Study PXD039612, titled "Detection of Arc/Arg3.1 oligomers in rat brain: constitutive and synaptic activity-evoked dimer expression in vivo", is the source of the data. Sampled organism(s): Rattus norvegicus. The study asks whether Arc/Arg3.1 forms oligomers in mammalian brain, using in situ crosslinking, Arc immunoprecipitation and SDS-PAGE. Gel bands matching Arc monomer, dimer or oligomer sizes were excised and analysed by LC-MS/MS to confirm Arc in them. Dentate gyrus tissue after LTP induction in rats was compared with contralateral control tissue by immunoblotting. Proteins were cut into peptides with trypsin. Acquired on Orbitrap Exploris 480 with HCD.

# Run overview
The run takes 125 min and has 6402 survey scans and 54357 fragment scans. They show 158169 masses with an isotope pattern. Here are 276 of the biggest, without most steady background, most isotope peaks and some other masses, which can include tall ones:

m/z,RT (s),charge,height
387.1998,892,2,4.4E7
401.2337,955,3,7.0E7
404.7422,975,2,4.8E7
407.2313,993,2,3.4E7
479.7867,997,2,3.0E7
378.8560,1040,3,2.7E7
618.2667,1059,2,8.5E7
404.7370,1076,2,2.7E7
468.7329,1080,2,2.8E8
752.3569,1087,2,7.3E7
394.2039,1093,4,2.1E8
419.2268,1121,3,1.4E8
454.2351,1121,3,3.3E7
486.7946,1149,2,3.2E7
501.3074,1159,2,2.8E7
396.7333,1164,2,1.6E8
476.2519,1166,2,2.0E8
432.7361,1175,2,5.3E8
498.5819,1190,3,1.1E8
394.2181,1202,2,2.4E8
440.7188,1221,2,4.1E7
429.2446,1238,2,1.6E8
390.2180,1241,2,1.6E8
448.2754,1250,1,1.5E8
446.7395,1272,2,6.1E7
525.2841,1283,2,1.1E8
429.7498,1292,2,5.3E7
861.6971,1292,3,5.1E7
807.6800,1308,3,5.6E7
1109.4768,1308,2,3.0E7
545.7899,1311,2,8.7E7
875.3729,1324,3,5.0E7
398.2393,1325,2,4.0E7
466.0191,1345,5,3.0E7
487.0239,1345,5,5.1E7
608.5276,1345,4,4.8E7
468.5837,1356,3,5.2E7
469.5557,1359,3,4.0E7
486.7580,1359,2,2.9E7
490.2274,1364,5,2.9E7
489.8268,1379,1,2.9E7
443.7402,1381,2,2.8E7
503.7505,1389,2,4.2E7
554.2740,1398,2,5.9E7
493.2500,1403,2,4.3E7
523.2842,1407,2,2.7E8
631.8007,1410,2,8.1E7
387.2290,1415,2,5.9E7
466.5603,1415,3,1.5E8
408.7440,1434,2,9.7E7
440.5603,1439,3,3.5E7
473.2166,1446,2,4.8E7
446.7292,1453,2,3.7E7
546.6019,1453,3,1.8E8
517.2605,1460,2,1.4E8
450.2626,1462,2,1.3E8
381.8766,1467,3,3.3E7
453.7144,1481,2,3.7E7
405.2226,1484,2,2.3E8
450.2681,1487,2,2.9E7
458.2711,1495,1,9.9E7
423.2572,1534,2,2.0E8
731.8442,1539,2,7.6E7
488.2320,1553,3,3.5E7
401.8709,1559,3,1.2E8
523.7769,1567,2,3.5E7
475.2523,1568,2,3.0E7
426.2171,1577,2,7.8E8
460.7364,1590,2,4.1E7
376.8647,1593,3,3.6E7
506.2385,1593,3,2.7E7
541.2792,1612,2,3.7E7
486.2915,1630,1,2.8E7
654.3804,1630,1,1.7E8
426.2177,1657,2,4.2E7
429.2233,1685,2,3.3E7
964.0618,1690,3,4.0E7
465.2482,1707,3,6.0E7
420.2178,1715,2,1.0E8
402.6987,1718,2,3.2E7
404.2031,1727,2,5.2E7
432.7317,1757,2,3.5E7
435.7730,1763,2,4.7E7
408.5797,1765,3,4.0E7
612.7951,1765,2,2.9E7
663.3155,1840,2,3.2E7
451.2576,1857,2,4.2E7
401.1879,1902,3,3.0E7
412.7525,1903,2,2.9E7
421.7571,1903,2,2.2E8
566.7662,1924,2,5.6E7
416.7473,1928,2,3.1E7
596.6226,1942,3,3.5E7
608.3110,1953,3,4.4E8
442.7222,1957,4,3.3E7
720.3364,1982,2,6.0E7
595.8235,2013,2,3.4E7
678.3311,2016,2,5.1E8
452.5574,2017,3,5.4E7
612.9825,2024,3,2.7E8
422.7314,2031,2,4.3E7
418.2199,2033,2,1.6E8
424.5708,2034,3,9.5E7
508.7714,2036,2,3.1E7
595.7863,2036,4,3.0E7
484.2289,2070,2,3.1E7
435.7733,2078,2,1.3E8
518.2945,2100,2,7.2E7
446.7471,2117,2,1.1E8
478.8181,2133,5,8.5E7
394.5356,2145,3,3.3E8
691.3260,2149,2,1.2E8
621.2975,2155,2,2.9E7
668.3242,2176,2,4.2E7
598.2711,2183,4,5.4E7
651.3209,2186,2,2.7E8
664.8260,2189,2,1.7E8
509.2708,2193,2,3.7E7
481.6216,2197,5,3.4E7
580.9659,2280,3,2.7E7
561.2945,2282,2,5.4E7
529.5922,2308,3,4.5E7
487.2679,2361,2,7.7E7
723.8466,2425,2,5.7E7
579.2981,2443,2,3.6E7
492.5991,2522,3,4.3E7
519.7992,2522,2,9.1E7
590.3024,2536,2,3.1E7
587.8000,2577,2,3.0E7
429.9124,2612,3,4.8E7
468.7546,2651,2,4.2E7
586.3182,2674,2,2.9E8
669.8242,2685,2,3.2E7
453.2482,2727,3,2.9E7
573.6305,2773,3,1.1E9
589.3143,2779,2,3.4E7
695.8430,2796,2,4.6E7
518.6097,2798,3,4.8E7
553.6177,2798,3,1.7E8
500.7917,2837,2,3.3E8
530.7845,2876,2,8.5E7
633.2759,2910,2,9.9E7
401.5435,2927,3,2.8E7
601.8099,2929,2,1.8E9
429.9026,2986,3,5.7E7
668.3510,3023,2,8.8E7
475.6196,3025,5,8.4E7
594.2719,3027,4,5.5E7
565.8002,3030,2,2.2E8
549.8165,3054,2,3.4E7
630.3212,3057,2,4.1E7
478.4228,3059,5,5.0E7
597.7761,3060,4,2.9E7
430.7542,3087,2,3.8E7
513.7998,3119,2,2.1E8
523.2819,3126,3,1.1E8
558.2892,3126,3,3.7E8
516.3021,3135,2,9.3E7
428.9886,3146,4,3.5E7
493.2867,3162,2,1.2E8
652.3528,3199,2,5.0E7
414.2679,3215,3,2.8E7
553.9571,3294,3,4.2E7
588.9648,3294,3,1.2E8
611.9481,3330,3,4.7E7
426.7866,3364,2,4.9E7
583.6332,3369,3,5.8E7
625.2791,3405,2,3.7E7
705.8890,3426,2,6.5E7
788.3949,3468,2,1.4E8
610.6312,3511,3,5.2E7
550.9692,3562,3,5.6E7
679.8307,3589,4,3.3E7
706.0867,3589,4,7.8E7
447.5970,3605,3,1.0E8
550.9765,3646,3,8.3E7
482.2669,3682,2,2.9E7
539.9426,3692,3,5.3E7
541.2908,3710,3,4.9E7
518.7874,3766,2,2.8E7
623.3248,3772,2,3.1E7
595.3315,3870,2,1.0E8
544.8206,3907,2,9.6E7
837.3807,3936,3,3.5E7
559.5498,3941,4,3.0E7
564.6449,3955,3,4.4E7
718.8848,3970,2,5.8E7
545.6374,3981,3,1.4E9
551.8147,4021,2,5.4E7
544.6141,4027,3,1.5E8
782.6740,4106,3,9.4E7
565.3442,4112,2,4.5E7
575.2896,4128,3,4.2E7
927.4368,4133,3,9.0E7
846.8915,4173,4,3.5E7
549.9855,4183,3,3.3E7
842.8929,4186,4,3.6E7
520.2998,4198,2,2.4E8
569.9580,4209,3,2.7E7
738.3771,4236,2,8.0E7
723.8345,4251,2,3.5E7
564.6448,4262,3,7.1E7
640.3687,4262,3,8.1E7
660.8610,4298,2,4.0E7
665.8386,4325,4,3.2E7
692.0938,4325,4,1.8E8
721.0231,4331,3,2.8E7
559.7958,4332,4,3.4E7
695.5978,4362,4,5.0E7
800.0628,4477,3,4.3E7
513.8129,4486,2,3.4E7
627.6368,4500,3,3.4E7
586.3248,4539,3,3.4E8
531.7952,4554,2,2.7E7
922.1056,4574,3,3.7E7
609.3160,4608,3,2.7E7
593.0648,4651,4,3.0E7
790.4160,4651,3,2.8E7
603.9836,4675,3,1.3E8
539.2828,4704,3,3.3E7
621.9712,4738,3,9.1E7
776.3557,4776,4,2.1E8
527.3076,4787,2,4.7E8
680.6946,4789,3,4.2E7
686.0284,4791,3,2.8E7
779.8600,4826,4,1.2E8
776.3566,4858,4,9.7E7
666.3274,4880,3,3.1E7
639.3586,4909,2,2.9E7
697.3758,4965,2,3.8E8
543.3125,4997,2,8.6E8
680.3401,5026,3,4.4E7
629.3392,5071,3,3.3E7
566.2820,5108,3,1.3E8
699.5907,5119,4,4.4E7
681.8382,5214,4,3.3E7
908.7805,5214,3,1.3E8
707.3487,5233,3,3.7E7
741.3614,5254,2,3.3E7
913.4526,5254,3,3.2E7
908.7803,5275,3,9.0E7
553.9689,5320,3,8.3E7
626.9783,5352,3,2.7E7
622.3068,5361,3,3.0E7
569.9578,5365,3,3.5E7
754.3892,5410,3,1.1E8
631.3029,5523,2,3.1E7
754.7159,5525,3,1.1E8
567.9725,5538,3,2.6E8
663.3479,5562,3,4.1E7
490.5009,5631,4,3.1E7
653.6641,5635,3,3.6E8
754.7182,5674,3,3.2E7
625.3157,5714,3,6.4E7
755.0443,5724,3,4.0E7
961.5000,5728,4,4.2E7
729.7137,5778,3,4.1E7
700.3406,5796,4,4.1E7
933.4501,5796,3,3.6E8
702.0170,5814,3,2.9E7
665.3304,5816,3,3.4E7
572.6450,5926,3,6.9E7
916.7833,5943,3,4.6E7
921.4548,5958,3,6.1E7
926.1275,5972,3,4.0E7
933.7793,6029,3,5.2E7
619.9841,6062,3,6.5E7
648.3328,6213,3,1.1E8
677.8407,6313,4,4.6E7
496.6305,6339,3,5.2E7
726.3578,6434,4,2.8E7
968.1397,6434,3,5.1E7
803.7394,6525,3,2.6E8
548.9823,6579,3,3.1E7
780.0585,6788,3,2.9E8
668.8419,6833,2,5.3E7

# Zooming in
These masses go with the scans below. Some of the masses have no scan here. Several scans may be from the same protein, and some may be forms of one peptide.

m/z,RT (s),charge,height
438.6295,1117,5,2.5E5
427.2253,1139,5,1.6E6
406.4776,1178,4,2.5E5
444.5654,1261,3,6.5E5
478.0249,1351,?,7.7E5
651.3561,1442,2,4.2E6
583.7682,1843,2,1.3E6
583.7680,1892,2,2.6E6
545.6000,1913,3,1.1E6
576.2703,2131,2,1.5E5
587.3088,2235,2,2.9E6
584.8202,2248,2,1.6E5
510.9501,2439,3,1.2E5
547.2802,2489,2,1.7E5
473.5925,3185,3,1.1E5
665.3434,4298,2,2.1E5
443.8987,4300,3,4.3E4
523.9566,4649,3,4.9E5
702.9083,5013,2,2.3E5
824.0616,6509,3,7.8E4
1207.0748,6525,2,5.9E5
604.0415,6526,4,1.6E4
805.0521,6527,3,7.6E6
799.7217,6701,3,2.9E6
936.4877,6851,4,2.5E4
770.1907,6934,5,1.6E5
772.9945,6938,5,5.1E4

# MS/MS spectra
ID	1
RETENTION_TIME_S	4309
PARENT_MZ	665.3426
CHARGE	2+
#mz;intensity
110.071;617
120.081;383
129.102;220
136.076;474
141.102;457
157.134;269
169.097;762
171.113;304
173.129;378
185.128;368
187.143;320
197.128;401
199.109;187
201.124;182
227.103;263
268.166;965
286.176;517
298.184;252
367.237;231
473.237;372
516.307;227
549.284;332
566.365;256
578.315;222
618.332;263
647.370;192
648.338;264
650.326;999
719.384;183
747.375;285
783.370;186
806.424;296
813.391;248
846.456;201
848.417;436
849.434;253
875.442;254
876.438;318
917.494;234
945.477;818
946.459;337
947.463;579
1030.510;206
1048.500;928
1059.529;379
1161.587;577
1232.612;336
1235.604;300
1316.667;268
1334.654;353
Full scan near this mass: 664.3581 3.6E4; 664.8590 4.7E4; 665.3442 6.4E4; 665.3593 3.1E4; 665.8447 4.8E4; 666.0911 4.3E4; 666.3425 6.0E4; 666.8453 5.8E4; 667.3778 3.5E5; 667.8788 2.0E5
Annotation:
mz,ion
618.332,y5
747.375,y6
876.438,y7
947.463,y8
1048.500,y9
1161.587,y10
1232.612,y11
169.097,b2
1030.510,y9-H2O
141.102,a2
268.166,int. ALT-H2O
286.176,int. ALT
Rank 1: PALTAEEWLSGR [firm, 99%]
Protein: Coronin-1A (Coro1a, Q91ZN1)

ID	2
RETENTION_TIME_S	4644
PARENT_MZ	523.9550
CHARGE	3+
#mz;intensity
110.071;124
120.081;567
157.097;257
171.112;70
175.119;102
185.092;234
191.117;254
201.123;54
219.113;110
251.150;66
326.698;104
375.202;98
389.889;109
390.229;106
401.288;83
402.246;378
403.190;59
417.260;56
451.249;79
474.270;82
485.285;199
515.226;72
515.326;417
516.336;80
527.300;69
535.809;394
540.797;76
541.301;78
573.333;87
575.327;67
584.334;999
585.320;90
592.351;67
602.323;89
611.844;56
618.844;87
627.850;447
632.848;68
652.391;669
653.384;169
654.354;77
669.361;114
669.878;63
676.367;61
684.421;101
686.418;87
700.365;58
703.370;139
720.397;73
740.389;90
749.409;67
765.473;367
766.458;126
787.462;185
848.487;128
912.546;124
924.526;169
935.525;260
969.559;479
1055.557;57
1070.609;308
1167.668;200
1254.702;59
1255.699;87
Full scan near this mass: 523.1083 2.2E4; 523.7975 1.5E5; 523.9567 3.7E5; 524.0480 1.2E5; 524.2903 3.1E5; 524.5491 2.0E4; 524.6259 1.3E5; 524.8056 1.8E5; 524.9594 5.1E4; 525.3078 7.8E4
Annotation:
mz,ion
175.119,y1
402.246,y4
515.326,y5
652.391,y6
326.698,y6++
765.473,y7
912.546,y8
969.559,y9
485.285,y9++
1070.609,y10
535.809,y10++
1167.668,y11
584.334,y11++
1254.702,y12
627.850,y12++
676.367,y13++
219.113,b2
527.300,y10-NH3++
575.327,y11-H2O++
618.844,y12-H2O++
191.117,a2
157.097,int. PS-CO
171.112,int. LG
185.092,int. PS
251.150,int. LH
110.071,immonium H
120.081,immonium F
1255.699,y12 M+1
Rank 1: FAPSPTGFLHLGGLR [firm, 99%]
Protein: Nondiscriminating glutamyl-tRNA synthetase EARS2, mitochondrial (Ears2, M0RAI4)
Probably mixed in: LFRPVAADGQLHTLGDLLR (4+), giving y3 401.288, b3 417.260, y5 573.333, b6 684.421, y6 686.418, y7 787.462, y8 924.526, b10 1055.557

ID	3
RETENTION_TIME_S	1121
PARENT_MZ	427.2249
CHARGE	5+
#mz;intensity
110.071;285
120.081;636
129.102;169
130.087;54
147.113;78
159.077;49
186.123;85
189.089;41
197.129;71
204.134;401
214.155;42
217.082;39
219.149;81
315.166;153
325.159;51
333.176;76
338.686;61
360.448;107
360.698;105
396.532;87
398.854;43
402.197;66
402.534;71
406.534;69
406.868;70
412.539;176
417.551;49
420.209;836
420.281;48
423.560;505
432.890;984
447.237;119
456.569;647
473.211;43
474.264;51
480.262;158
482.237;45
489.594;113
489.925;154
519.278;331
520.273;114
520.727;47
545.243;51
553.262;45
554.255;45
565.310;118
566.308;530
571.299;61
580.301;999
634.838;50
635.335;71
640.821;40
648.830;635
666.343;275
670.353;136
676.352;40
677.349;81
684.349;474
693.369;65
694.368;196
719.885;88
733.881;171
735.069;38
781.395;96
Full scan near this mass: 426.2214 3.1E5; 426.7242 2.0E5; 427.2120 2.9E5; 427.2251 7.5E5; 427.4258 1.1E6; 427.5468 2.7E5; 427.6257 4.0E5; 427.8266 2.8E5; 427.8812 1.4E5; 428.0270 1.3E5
Annotation:
mz,ion
147.113,y1
204.134,y2
333.176,y3
420.209,y4
519.278,y5
666.343,y6
325.159,b5++
482.237,b8++
580.301,b10++
648.830,b11++
432.890,b11+++
684.349,b12++
456.569,b12+++
733.881,b13++
489.594,b13+++
129.102,y1-H2O
130.087,y1-NH3
186.123,y2-H2O
315.166,y3-H2O
402.197,y4-H2O
571.299,b10-H2O++
159.077,int. GT
189.089,int. SE-CO
197.129,int. PV
217.082,int. SE
110.071,immonium H
120.081,immonium F
489.925,b13+++ M+1
Rank 1: ERPHEGTRPVHAVFVSEGK [firm, 99%]
Protein: Coronin-1A (Coro1a, Q91ZN1)

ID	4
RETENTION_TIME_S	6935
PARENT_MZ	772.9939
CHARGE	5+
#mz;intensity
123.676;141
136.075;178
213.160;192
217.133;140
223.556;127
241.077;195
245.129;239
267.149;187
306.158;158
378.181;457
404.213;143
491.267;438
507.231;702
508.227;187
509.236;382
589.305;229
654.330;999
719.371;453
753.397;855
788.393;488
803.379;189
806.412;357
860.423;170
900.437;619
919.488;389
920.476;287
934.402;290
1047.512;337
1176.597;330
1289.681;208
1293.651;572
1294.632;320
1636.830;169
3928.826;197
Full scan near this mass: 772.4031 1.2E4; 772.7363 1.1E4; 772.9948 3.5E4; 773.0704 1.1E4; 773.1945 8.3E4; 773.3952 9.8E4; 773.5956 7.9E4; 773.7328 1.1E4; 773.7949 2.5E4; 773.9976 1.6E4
Annotation:
mz,ion
378.181,y3
491.267,y4
654.330,y5
753.397,y6
1293.651,y11
900.437,y15++
509.236,b4
719.371,b6
806.412,b7
919.488,b8
1176.597,b10
1289.681,b11
788.393,b7-H2O
213.160,int. VL
217.133,int. PF-CO
245.129,int. PF
508.227,int. YLC[+71.0371]G
136.075,immonium Y
Rank 1: HLEEPLSLQELDTSSGVLLPFFDPDTNIVYLC[+71.0371]GK [tentative, 40%]
Protein: Coronin-1A (Coro1a, Q91ZN1), if the peptide is right

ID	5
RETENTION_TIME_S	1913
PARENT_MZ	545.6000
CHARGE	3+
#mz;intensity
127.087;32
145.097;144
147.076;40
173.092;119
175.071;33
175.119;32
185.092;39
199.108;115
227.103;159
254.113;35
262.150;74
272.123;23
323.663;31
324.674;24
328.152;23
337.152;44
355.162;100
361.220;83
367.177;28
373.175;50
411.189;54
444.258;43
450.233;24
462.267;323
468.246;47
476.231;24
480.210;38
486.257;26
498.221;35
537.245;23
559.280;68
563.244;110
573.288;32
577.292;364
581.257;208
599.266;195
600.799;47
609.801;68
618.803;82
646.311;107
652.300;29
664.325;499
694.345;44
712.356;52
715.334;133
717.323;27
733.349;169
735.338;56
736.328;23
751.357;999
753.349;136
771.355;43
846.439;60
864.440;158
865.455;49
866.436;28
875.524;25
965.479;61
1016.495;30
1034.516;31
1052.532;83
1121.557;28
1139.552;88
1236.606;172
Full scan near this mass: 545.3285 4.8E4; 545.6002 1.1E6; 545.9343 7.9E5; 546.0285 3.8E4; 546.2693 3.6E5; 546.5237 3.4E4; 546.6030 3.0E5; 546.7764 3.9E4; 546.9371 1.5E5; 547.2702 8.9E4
Annotation:
mz,ion
175.119,y1
262.150,y2
361.220,y3
462.267,y4
577.292,y5
664.325,y6
751.357,y7
864.440,y8
965.479,y9
1139.552,y11
1236.606,y12
618.803,y12++
173.092,b2
771.355,b8
444.258,y4-H2O
559.280,y5-H2O
646.311,y6-H2O
323.663,y6-H2O++
733.349,y7-H2O
367.177,y7-H2O++
846.439,y8-H2O
1034.516,y10-H2O
609.801,y12-H2O++
652.300,b7-H2O
145.097,a2
147.076,int. SS-CO
175.071,int. SS
185.092,int. PS
199.108,int. TP
227.103,int. PE
254.113,int. PSS-H2O
272.123,int. PSS
328.152,int. TPE
411.189,int. PEPS
486.257,int. PSSTL
498.221,int. PEPSS
573.288,int. PSSTLS
599.266,int. PEPSST
Rank 1: ATPEPSSTLSSDTVSR [firm, 99%]
Protein: Coronin-1A (Coro1a, Q91ZN1)

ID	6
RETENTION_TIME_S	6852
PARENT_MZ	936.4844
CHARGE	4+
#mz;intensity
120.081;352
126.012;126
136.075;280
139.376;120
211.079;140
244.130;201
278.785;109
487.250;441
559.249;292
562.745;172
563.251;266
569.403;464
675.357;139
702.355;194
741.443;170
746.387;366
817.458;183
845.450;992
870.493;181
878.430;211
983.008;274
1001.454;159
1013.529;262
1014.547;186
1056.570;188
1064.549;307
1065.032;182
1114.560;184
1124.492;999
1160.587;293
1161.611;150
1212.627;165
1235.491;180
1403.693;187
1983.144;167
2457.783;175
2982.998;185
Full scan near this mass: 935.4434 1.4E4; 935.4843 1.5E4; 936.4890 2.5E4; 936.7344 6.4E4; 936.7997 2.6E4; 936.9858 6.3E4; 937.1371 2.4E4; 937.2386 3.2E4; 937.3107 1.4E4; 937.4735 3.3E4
Annotation:
mz,ion
569.403,y5
741.443,y7
870.493,y8
983.008,y18++
1064.549,y19++
675.357,b5
746.387,b6
845.450,b7
1013.529,b9
1160.587,b10
1403.693,b12
702.355,b12++
1161.611,y21-H2O++
817.458,a7
559.249,int. PAFQD
120.081,immonium F
136.075,immonium Y
Rank 1: FRLEEAVPAFQDLVYGWTQHEVASVEGDPVILK [good, 90%]
Protein: Nondiscriminating glutamyl-tRNA synthetase EARS2, mitochondrial (Ears2, M0RAI4)

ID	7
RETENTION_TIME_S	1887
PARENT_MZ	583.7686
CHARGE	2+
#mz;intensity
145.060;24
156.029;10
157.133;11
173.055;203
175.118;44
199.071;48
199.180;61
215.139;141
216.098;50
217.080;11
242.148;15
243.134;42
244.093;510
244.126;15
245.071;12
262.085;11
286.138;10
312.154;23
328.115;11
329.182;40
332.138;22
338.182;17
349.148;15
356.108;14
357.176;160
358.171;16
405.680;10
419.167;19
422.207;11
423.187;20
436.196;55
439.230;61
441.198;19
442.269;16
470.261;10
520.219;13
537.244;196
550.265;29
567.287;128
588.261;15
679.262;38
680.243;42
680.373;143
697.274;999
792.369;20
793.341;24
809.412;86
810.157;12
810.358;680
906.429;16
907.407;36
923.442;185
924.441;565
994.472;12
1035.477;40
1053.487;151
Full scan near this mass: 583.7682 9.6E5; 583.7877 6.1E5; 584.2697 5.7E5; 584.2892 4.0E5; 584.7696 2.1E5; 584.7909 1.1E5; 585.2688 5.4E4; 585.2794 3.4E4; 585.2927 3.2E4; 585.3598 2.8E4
Annotation:
mz,ion
175.118,y1
436.196,y3
537.244,y4
697.274,y5
810.358,y6
405.680,y6++
923.442,y7
994.472,y8
173.055,b2
244.093,b3
357.176,b4
470.261,b5
332.138,y2-NH3
419.167,y3-NH3
520.219,y4-NH3
679.262,y5-H2O
680.243,y5-NH3
145.060,a2
216.098,a3
329.182,a4
242.148,int. GAL
262.085,int. C[+57.0215]T
Rank 1: DGALIC[+57.0215]TSC[+71.0371]R [fair, 75%]
Protein: Coronin-1A (Coro1a, Q91ZN1), if the peptide is right

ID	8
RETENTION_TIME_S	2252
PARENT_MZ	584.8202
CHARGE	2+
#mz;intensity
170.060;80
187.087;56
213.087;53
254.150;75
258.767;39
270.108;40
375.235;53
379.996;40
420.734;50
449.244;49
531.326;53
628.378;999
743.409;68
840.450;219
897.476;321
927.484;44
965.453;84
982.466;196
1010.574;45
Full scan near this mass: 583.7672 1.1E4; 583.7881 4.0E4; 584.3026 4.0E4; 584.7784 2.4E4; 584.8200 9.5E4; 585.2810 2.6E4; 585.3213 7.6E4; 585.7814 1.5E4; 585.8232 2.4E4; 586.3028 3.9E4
Annotation:
mz,ion
375.235,y3
531.326,y5
628.378,y6
743.409,y7
840.450,y8
420.734,y8++
897.476,y9
449.244,y9++
1010.574,y10
254.150,b3-H2O
213.087,int. PD
270.108,int. GPD
Rank 1: ASLGPDPGVTVR [firm, 99%]
Protein: Nondiscriminating glutamyl-tRNA synthetase EARS2, mitochondrial (Ears2, M0RAI4)

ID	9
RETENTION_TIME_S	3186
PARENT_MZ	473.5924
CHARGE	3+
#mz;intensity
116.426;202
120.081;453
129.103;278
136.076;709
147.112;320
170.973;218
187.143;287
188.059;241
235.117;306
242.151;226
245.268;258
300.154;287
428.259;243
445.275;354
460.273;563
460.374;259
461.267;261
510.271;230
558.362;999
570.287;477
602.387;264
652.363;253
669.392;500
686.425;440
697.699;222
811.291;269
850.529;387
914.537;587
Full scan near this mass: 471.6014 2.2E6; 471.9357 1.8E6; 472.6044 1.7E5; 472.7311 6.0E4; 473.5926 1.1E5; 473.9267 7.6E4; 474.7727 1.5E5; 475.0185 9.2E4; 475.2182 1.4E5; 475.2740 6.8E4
Annotation:
mz,ion
147.112,y1
445.275,y4
558.362,y5
686.425,y6
570.287,b6
129.103,y1-H2O
428.259,y4-NH3
669.392,y6-NH3
242.151,int. QL
300.154,int. ADL
136.076,immonium Y
Rank 1: AQADLAYQLQVAK [good, 90%]
Protein: Flotillin-1 (Flot1, Q9Z1E1)

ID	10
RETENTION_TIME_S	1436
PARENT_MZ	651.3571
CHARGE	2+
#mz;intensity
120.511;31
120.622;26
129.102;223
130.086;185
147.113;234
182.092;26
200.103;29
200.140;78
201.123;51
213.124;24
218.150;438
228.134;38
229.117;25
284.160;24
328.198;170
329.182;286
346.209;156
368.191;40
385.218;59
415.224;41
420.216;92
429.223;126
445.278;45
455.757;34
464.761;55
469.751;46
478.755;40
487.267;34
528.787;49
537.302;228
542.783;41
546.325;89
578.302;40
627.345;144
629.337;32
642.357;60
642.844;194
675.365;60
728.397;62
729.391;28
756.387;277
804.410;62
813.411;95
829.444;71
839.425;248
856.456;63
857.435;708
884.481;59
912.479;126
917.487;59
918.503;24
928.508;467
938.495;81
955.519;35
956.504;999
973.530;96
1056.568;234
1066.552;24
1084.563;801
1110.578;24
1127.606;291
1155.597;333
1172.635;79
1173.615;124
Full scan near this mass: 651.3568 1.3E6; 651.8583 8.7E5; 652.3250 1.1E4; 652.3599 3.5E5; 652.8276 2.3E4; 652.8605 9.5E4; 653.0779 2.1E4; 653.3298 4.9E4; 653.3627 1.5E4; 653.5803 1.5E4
Annotation:
mz,ion
147.113,y1
218.150,y2
346.209,y3
445.278,y4
546.325,y5
675.365,y6
804.410,y7
917.487,y8
537.302,y9++
229.117,b2
385.218,b3
627.345,b5
756.387,b6
857.435,b7
429.223,b7++
956.504,b8
478.755,b8++
1084.563,b9
542.783,b9++
1155.597,b10
578.302,b10++
129.102,y1-H2O
130.086,y1-NH3
200.140,y2-H2O
328.198,y3-H2O
329.182,y3-NH3
1056.568,y9-NH3
528.787,y9-NH3++
368.191,b3-NH3
839.425,b7-H2O
420.216,b7-H2O++
938.495,b8-H2O
469.751,b8-H2O++
1066.552,b9-H2O
201.123,a2
728.397,a6
829.444,a7
928.508,a8
1127.606,a10
642.357,prec-H2O++
642.844,prec-NH3++
200.103,int. QA
228.134,int. VQ
Rank 1: LDRLEETVQAK [firm, 99%]
Protein: Coronin-1A (Coro1a, Q91ZN1)

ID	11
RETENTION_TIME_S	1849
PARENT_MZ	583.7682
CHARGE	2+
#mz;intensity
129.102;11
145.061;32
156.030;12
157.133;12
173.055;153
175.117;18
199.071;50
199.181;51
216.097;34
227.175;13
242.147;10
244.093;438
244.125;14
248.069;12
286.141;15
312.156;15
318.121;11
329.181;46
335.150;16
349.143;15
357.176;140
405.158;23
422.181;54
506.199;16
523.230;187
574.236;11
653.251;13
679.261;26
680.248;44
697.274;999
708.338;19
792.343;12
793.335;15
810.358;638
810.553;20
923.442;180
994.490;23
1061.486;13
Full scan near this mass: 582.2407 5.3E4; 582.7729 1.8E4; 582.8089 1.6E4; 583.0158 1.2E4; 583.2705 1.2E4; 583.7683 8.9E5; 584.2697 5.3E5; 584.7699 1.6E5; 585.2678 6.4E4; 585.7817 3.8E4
Annotation:
mz,ion
175.117,y1
335.150,y2
422.181,y3
523.230,y4
697.274,y5
349.143,y5++
810.358,y6
923.442,y7
173.055,b2
244.093,b3
357.176,b4
318.121,y2-NH3
405.158,y3-NH3
506.199,y4-NH3
679.261,y5-H2O
680.248,y5-NH3
792.343,y6-H2O
793.335,y6-NH3
145.061,a2
216.097,a3
329.181,a4
199.181,int. LI-CO
227.175,int. LI
248.069,int. SC[+57.0215]
Rank 1: DGALIC[+71.0371]TSC[+57.0215]R [good, 90%]
Protein: Coronin-1A (Coro1a, Q91ZN1)

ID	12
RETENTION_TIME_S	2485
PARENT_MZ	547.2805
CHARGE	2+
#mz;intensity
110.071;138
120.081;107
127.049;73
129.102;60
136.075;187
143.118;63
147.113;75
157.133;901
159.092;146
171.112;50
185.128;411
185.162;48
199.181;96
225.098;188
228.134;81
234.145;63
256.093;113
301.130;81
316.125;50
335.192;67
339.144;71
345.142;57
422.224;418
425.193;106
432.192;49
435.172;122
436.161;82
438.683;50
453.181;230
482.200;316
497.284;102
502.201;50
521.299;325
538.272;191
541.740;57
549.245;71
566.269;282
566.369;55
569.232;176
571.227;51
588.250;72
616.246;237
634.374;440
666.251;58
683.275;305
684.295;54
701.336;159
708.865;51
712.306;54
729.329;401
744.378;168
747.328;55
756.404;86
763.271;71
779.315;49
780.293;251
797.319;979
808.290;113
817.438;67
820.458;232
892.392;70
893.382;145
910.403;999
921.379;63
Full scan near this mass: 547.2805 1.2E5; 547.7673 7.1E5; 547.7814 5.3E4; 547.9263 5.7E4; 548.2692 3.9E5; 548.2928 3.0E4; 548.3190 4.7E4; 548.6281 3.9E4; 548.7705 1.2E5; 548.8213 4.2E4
Annotation:
mz,ion
147.113,y1
234.145,y2
335.192,y3
422.224,y4
634.374,y6
820.458,y7
129.102,y1-H2O
127.049,b2-H2O
256.093,b3-H2O
538.272,prec-H2O++
159.092,immonium W
Rank 1: GSEWLVSTSK [firm, 99%]
Protein: Nondiscriminating glutamyl-tRNA synthetase EARS2, mitochondrial (Ears2, M0RAI4)

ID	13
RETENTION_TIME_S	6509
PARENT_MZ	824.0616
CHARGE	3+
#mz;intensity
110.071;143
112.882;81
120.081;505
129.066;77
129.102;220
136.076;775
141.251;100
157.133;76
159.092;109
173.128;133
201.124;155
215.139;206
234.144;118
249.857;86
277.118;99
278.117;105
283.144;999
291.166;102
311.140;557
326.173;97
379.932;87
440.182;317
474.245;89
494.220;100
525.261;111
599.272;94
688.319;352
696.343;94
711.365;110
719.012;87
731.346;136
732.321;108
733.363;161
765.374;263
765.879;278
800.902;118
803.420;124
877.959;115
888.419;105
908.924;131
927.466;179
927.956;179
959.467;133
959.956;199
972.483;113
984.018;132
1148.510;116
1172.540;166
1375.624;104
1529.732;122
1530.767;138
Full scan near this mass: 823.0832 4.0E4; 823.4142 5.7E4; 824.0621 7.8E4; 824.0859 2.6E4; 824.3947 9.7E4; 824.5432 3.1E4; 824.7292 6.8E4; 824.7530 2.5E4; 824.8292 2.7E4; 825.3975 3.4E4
Annotation: no ion series assigned
Rank 1: no reliable match

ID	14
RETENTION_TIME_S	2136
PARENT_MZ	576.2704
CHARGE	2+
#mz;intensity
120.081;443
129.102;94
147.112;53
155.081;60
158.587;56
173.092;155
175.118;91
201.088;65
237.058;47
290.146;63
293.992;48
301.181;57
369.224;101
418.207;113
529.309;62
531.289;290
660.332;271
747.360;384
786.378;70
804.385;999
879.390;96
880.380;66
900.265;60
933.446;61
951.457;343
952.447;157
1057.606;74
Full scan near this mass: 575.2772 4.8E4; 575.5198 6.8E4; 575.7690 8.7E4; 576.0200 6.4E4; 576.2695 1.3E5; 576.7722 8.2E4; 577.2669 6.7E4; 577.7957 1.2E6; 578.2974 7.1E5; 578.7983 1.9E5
Annotation:
mz,ion
175.118,y1
290.146,y2
418.207,y3
531.289,y4
660.332,y5
747.360,y6
804.385,y7
951.457,y8
201.088,b2
786.378,y7-H2O
933.446,y8-H2O
173.092,a2
120.081,immonium F
Rank 1: EAFGSELQDR [firm, 99%]
Protein: Nondiscriminating glutamyl-tRNA synthetase EARS2, mitochondrial (Ears2, M0RAI4)

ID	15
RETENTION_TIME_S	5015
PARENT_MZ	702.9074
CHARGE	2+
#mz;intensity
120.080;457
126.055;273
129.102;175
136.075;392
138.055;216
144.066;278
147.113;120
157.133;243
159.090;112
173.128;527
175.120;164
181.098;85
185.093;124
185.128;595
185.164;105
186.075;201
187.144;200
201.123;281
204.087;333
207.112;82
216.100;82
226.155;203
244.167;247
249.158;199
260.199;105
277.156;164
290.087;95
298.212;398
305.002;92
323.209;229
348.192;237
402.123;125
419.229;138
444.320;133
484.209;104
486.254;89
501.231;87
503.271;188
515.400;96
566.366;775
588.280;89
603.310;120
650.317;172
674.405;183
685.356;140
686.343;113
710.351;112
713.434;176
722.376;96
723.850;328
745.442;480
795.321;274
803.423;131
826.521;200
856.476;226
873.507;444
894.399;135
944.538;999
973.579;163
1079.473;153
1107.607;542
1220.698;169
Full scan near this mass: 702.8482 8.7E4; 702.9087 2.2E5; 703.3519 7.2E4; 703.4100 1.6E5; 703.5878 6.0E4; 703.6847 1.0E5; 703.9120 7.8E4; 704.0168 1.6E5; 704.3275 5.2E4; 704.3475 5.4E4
Annotation:
mz,ion
147.113,y1
260.199,y2
444.320,y4
674.405,y6
745.442,y7
873.507,y8
944.538,y9
1107.607,y10
1220.698,y11
185.128,b2
298.212,b3
129.102,y1-H2O
856.476,y8-NH3
157.133,a2
348.192,int. ALY
419.229,int. ALYA
136.075,immonium Y
Rank 1: LALYAQATEALLK [firm, 99%]
Protein: Nondiscriminating glutamyl-tRNA synthetase EARS2, mitochondrial (Ears2, M0RAI4)

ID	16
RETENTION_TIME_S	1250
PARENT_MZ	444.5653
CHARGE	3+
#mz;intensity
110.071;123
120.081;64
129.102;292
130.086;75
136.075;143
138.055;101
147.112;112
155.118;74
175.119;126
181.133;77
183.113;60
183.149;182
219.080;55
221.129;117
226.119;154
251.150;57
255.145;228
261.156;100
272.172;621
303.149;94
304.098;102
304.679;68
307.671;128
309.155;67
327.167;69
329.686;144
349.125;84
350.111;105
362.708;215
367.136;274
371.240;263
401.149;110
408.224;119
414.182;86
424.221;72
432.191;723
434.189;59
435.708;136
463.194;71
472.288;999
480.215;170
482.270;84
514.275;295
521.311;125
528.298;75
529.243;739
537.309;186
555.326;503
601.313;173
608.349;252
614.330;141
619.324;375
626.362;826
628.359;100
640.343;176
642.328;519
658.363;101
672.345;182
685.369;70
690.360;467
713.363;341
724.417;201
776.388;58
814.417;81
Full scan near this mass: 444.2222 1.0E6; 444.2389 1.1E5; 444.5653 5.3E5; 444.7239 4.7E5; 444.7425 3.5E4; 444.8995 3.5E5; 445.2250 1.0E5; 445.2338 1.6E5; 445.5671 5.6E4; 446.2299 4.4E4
Annotation:
mz,ion
175.119,y1
272.172,y2
371.240,y3
472.288,y4
619.324,y5
690.360,y6
303.149,b2
432.191,b3
529.243,b4
642.328,b5
713.363,b6
255.145,y2-NH3
555.326,y5-CH4SO
601.313,y5-H2O
626.362,y6-CH4SO
672.345,y6-H2O
414.182,b3-H2O
614.330,a5
685.369,a6
219.080,int. AM[+15.9949]
304.098,int. C[+71.0371]E
401.149,int. C[+71.0371]EP
Rank 1: KC[+71.0371]EPIAM[+15.9949]TVPR [fair, 75%]
Protein: Coronin-1A (Coro1a, Q91ZN1), if the peptide is right

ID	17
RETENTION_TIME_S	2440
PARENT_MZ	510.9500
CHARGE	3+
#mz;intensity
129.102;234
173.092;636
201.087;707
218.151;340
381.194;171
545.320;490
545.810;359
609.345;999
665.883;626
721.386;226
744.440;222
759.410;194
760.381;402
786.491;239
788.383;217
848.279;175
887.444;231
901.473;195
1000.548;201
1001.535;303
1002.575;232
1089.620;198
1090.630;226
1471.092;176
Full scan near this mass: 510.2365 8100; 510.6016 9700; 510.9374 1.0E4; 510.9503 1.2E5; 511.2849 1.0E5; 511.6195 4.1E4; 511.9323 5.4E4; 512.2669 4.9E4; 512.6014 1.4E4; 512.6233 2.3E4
Annotation:
mz,ion
218.151,y2
545.320,y5
1002.575,y9
1089.620,y10
609.345,y12++
665.883,y13++
201.087,b2
129.102,y1-H2O
721.386,y14-H2O++
173.092,a2
1090.630,y10 M+1
Rank 1: AELGASSEKLDVIAK [good, 90%]
Protein: Nondiscriminating glutamyl-tRNA synthetase EARS2, mitochondrial (Ears2, M0RAI4)

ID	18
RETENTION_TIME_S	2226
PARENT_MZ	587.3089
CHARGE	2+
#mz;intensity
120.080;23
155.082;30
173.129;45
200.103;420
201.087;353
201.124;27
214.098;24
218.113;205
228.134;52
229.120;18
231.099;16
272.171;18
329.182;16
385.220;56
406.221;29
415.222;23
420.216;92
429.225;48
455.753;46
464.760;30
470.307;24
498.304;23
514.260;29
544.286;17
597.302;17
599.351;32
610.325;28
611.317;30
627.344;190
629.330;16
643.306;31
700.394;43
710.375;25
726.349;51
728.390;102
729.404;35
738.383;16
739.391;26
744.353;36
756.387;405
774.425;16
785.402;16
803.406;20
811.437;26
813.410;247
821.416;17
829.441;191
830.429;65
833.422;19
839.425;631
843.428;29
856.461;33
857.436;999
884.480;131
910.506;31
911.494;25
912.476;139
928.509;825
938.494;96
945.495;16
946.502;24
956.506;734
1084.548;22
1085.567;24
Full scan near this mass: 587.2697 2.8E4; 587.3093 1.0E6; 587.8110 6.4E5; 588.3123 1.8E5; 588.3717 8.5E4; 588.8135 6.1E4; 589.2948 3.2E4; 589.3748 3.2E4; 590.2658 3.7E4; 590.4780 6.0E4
Against scan 10, this peptide measures about 128.10 Da lighter. Recurring here: that scan's b2, b3, b5, b6, b7, b7++, b8 and b9. Shifted by that mass: scan 10's y3 to 218.113 (y2 here).
Annotation:
mz,ion
218.113,y2
945.495,y8
229.120,b2
385.220,b3
498.304,b4
627.344,b5
756.387,b6
857.436,b7
429.225,b7++
956.506,b8
1084.548,b9
200.103,y2-H2O
201.087,y2-NH3
610.325,b5-NH3
738.383,b6-H2O
839.425,b7-H2O
420.216,b7-H2O++
938.494,b8-H2O
201.124,a2
470.307,a4
599.351,a5
728.390,a6
829.441,a7
928.509,a8
228.134,int. VQ
231.099,int. ET
329.182,int. TVQ
514.260,int. DRLE
Rank 1: LDRLEETVQA [firm, 99%]
Protein: Coronin-1A (Coro1a, Q91ZN1)

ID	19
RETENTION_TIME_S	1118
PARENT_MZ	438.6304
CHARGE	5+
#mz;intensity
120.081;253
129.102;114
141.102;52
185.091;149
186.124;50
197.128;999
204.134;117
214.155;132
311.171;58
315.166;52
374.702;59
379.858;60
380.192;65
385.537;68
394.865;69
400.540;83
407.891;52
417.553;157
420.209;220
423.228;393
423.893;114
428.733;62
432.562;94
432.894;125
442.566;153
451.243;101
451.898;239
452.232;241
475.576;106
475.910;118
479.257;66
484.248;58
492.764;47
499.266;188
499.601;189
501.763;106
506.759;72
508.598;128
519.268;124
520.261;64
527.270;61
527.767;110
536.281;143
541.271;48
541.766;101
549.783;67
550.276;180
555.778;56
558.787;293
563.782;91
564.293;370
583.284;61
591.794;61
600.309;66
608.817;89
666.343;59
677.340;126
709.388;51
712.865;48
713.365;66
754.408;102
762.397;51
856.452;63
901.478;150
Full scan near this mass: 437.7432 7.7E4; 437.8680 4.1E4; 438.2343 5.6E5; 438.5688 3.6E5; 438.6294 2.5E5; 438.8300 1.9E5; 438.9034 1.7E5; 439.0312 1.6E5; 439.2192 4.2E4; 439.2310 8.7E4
Annotation:
mz,ion
204.134,y2
420.209,y4
519.268,y5
666.343,y6
520.261,b4
677.340,b11++
451.898,b11+++
712.865,b12++
475.576,b12+++
762.397,b13++
508.598,b13+++
129.102,y1-H2O
186.124,y2-H2O
315.166,y3-H2O
374.702,y7-NH3++
506.759,y9-H2O++
120.081,immonium F
452.232,b11+++ M+1
475.910,b12+++ M+1
713.365,b12++ M+1
Rank 1: ERPHEGTRPVH[+57.0215]AVFVSEGK [speculative, 15%]; or ERPHE[+57.0215]GTRPVHAVFVSEGK [speculative, 15%]; or ERPH[+57.0215]EGTRPVHAVFVSEGK [speculative, 5%]
The doubt is over which residue is modified.
Protein: Coronin-1A (Coro1a, Q91ZN1), if the peptide is right

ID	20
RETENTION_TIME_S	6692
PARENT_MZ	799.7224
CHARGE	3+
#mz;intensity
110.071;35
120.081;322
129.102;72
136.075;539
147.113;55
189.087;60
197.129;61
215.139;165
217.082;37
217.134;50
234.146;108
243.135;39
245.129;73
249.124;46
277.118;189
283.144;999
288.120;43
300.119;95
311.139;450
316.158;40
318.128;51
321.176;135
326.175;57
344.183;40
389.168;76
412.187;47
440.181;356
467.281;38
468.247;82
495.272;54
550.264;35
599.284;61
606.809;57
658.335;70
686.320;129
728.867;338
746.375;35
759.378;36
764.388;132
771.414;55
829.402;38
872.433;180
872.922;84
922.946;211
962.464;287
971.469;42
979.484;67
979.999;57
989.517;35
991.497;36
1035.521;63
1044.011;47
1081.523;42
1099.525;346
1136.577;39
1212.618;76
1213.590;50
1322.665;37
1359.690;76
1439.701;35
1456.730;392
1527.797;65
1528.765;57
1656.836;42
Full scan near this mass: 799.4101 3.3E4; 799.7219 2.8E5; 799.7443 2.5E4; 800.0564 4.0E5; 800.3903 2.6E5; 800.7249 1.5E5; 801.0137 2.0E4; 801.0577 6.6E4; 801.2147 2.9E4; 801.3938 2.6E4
Annotation:
mz,ion
147.113,y1
234.146,y2
321.176,y3
468.247,y4
599.284,y5
686.320,y6
962.464,y8
1099.525,y9
550.264,y9++
1212.618,y10
606.809,y10++
1359.690,y11
1456.730,y12
728.867,y12++
764.388,y13++
872.433,y15++
922.946,y16++
979.484,y17++
1044.011,y18++
311.139,b2
440.181,b3
129.102,y1-H2O
1081.523,y9-H2O
1439.701,y12-NH3
283.144,a2
412.187,a3
189.087,int. TS
197.129,int. IT-H2O
215.139,int. IT
217.082,int. SE
217.134,int. PF-CO
243.135,int. EI
245.129,int. PF
249.124,int. FE-CO
277.118,int. FE
288.120,int. SEA
300.119,int. TSE-H2O
318.128,int. TSE
344.183,int. EIT
389.168,int. TSEA
495.272,int. PFLH
658.335,int. PFLHY
771.414,int. PFLHYL
110.071,immonium H
120.081,immonium F
136.075,immonium Y
Rank 1: YFEITSEAPFLHYLSMFSSK [firm, 99%]
Protein: Coronin-1A (Coro1a, Q91ZN1)

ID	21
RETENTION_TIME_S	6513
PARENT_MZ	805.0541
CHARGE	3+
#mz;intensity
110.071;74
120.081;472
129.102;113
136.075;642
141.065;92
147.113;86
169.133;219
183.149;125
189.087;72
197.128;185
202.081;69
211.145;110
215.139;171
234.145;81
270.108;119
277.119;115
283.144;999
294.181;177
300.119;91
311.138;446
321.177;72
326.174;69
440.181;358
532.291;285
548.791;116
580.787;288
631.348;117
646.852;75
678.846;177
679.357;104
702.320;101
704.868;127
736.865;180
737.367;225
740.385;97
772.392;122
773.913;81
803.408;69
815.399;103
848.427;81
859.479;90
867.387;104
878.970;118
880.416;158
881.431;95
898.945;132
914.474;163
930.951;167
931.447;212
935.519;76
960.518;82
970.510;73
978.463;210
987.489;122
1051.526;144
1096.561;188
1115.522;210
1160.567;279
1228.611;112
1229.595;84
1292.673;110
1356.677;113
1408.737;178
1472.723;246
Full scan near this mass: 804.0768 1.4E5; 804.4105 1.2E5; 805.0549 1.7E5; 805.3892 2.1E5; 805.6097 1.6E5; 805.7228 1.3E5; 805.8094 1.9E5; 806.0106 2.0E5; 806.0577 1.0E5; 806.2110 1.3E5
Relative to scan 20, the neutral mass is about 16.00 Da heavier. Shared peaks include that scan's b2, b3, y1, y2 and y3. Shifted by that mass: scan 20's y6 to 702.320, y8 to 978.463, y9 to 1115.522, y10 to 1228.611, y12 to 1472.723.
Annotation:
mz,ion
147.113,y1
234.145,y2
321.177,y3
702.320,y6
815.399,y7
978.463,y8
1115.522,y9
1228.611,y10
1472.723,y12
736.865,y12++
772.392,y13++
880.416,y15++
930.951,y16++
987.489,y17++
311.138,b2
440.181,b3
129.102,y1-H2O
1051.526,y9-CH4SO
1408.737,y12-CH4SO
704.868,y12-CH4SO++
740.385,y13-CH4SO++
848.427,y15-CH4SO++
898.945,y16-CH4SO++
283.144,a2
189.087,int. TS
197.128,int. IT-H2O
215.139,int. IT
277.119,int. FE
110.071,immonium H
120.081,immonium F
136.075,immonium Y
737.367,y12++ M+1
931.447,y16++ M+1
Rank 1: YFEITSEAPFLHYLSM[+15.9949]FSSK [firm, 99%]
Protein: Coronin-1A (Coro1a, Q91ZN1)

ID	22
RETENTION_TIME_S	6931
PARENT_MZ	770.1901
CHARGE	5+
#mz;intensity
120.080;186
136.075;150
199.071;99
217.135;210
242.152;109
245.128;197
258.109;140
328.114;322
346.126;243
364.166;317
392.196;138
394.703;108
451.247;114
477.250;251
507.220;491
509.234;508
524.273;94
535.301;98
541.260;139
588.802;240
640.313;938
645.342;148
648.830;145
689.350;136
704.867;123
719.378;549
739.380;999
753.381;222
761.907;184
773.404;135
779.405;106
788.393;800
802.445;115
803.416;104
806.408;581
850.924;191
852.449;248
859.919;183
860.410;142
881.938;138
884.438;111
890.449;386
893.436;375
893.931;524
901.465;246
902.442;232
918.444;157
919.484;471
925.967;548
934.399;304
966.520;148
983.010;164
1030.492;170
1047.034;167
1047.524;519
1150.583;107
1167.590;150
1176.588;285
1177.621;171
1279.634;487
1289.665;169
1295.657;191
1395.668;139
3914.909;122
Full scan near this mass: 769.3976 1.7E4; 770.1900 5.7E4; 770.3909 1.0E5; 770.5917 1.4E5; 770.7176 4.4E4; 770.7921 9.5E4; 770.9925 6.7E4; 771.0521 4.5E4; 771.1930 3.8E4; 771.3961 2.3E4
Annotation:
mz,ion
364.166,y3
477.250,y4
640.313,y5
739.380,y6
852.449,y7
966.520,y8
1279.634,y11
893.436,y15++
509.234,b4
719.378,b6
806.408,b7
919.484,b8
524.273,b9++
1176.588,b10
588.802,b10++
1289.665,b11
645.342,b11++
753.381,b13++
918.444,b17++
884.438,y15-H2O++
1047.034,y18-H2O++
1047.524,y18-NH3++
788.393,b7-H2O
394.703,b7-H2O++
901.465,b8-H2O
451.247,b8-H2O++
859.919,b16-H2O++
860.410,b16-NH3++
217.135,int. PF-CO
242.152,int. LQ
245.128,int. PF
258.109,int. QE
328.114,int. DPD
392.196,int. PFF
541.260,int. PDTNI
120.080,immonium F
136.075,immonium Y
893.931,y15++ M+1
Rank 1: HLEEPLSLQELDTSSGVLLPFFDPDTNIVYLC[+57.0215]GK [firm, 99%]
Protein: Coronin-1A (Coro1a, Q91ZN1)

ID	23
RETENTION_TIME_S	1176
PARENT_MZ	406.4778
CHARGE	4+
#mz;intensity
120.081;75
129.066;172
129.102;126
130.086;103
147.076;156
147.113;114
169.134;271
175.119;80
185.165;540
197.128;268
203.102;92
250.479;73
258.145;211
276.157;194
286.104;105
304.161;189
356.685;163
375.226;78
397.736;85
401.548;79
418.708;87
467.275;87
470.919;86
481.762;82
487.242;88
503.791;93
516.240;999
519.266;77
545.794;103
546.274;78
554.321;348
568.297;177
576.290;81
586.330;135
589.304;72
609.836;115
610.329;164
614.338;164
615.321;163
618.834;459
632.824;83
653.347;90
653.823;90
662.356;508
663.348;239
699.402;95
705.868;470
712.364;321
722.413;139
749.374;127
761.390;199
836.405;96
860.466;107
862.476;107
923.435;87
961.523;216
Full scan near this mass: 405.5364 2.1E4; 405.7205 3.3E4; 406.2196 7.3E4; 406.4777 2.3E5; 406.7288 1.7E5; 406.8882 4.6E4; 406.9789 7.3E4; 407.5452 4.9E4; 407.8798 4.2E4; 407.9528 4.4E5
Annotation:
mz,ion
147.113,y1
276.157,y2
375.226,y3
722.413,y6
503.791,y8++
554.321,y9++
618.834,y10++
662.356,y11++
705.868,y12++
470.919,y12+++
568.297,b10++
129.102,y1-H2O
130.086,y1-NH3
258.145,y2-H2O
545.794,y9-NH3++
609.836,y10-H2O++
610.329,y10-NH3++
653.347,y11-H2O++
185.165,a2
Rank 1: LVSSETQRPHLVEK [firm, 99%]
Protein: Nondiscriminating glutamyl-tRNA synthetase EARS2, mitochondrial (Ears2, M0RAI4)

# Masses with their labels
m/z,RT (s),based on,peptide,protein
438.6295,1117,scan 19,ERPHEGTRPVH[+57.0215]AVFVSEGK (only a guess),"Coro1a, if the peptide is right"
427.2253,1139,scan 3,ERPHEGTRPVHAVFVSEGK,Coro1a
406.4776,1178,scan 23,LVSSETQRPHLVEK,Ears2
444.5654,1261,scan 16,KC[+71.0371]EPIAM[+15.9949]TVPR (uncertain),"Coro1a, if the peptide is right"
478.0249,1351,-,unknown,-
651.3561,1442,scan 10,LDRLEETVQAK,Coro1a
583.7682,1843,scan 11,DGALIC[+71.0371]TSC[+57.0215]R,Coro1a
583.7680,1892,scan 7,DGALIC[+57.0215]TSC[+71.0371]R (uncertain),"Coro1a, if the peptide is right"
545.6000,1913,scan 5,ATPEPSSTLSSDTVSR,Coro1a
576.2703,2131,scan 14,EAFGSELQDR,Ears2
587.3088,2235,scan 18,LDRLEETVQA,Coro1a
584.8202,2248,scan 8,ASLGPDPGVTVR,Ears2
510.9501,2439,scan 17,AELGASSEKLDVIAK,Ears2
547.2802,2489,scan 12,GSEWLVSTSK,Ears2
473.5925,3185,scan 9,AQADLAYQLQVAK,Flot1
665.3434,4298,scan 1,PALTAEEWLSGR,Coro1a
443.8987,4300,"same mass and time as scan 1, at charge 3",PALTAEEWLSGR,Coro1a
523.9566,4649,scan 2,FAPSPTGFLHLGGLR,Ears2
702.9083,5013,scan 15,LALYAQATEALLK,Ears2
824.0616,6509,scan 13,unknown,-
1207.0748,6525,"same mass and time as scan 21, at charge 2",YFEITSEAPFLHYLSM[+15.9949]FSSK,Coro1a
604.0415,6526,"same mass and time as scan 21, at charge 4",YFEITSEAPFLHYLSM[+15.9949]FSSK,Coro1a
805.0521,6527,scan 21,YFEITSEAPFLHYLSM[+15.9949]FSSK,Coro1a
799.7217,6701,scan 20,YFEITSEAPFLHYLSMFSSK,Coro1a
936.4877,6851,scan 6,FRLEEAVPAFQDLVYGWTQHEVASVEGDPVILK,Ears2
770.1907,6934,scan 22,HLEEPLSLQELDTSSGVLLPFFDPDTNIVYLC[+57.0215]GK,Coro1a
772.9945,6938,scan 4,HLEEPLSLQELDTSSGVLLPFFDPDTNIVYLC[+71.0371]GK (only a guess),"Coro1a, if the peptide is right"

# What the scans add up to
- Scans 1, 3, 5, 10, 11, 18, 20, 21 and 22: 8 peptides of Coronin-1A (Coro1a, Q91ZN1). These scans cover residues 187-196, 215-233, 254-287, 294-313, 372-383, 417-432 and 451-461 of its 461 residues. Scans 4, 7, 16 and 19 may belong here too.
- Scans 2, 6, 8, 12, 14, 15, 17 and 23: 8 peptides of Nondiscriminating glutamyl-tRNA synthetase EARS2, mitochondrial (Ears2, M0RAI4). These scans cover residues 27-38, 41-55, 121-133, 189-221, 247-256, 362-375, 382-391 and 433-447 of its 1115 residues.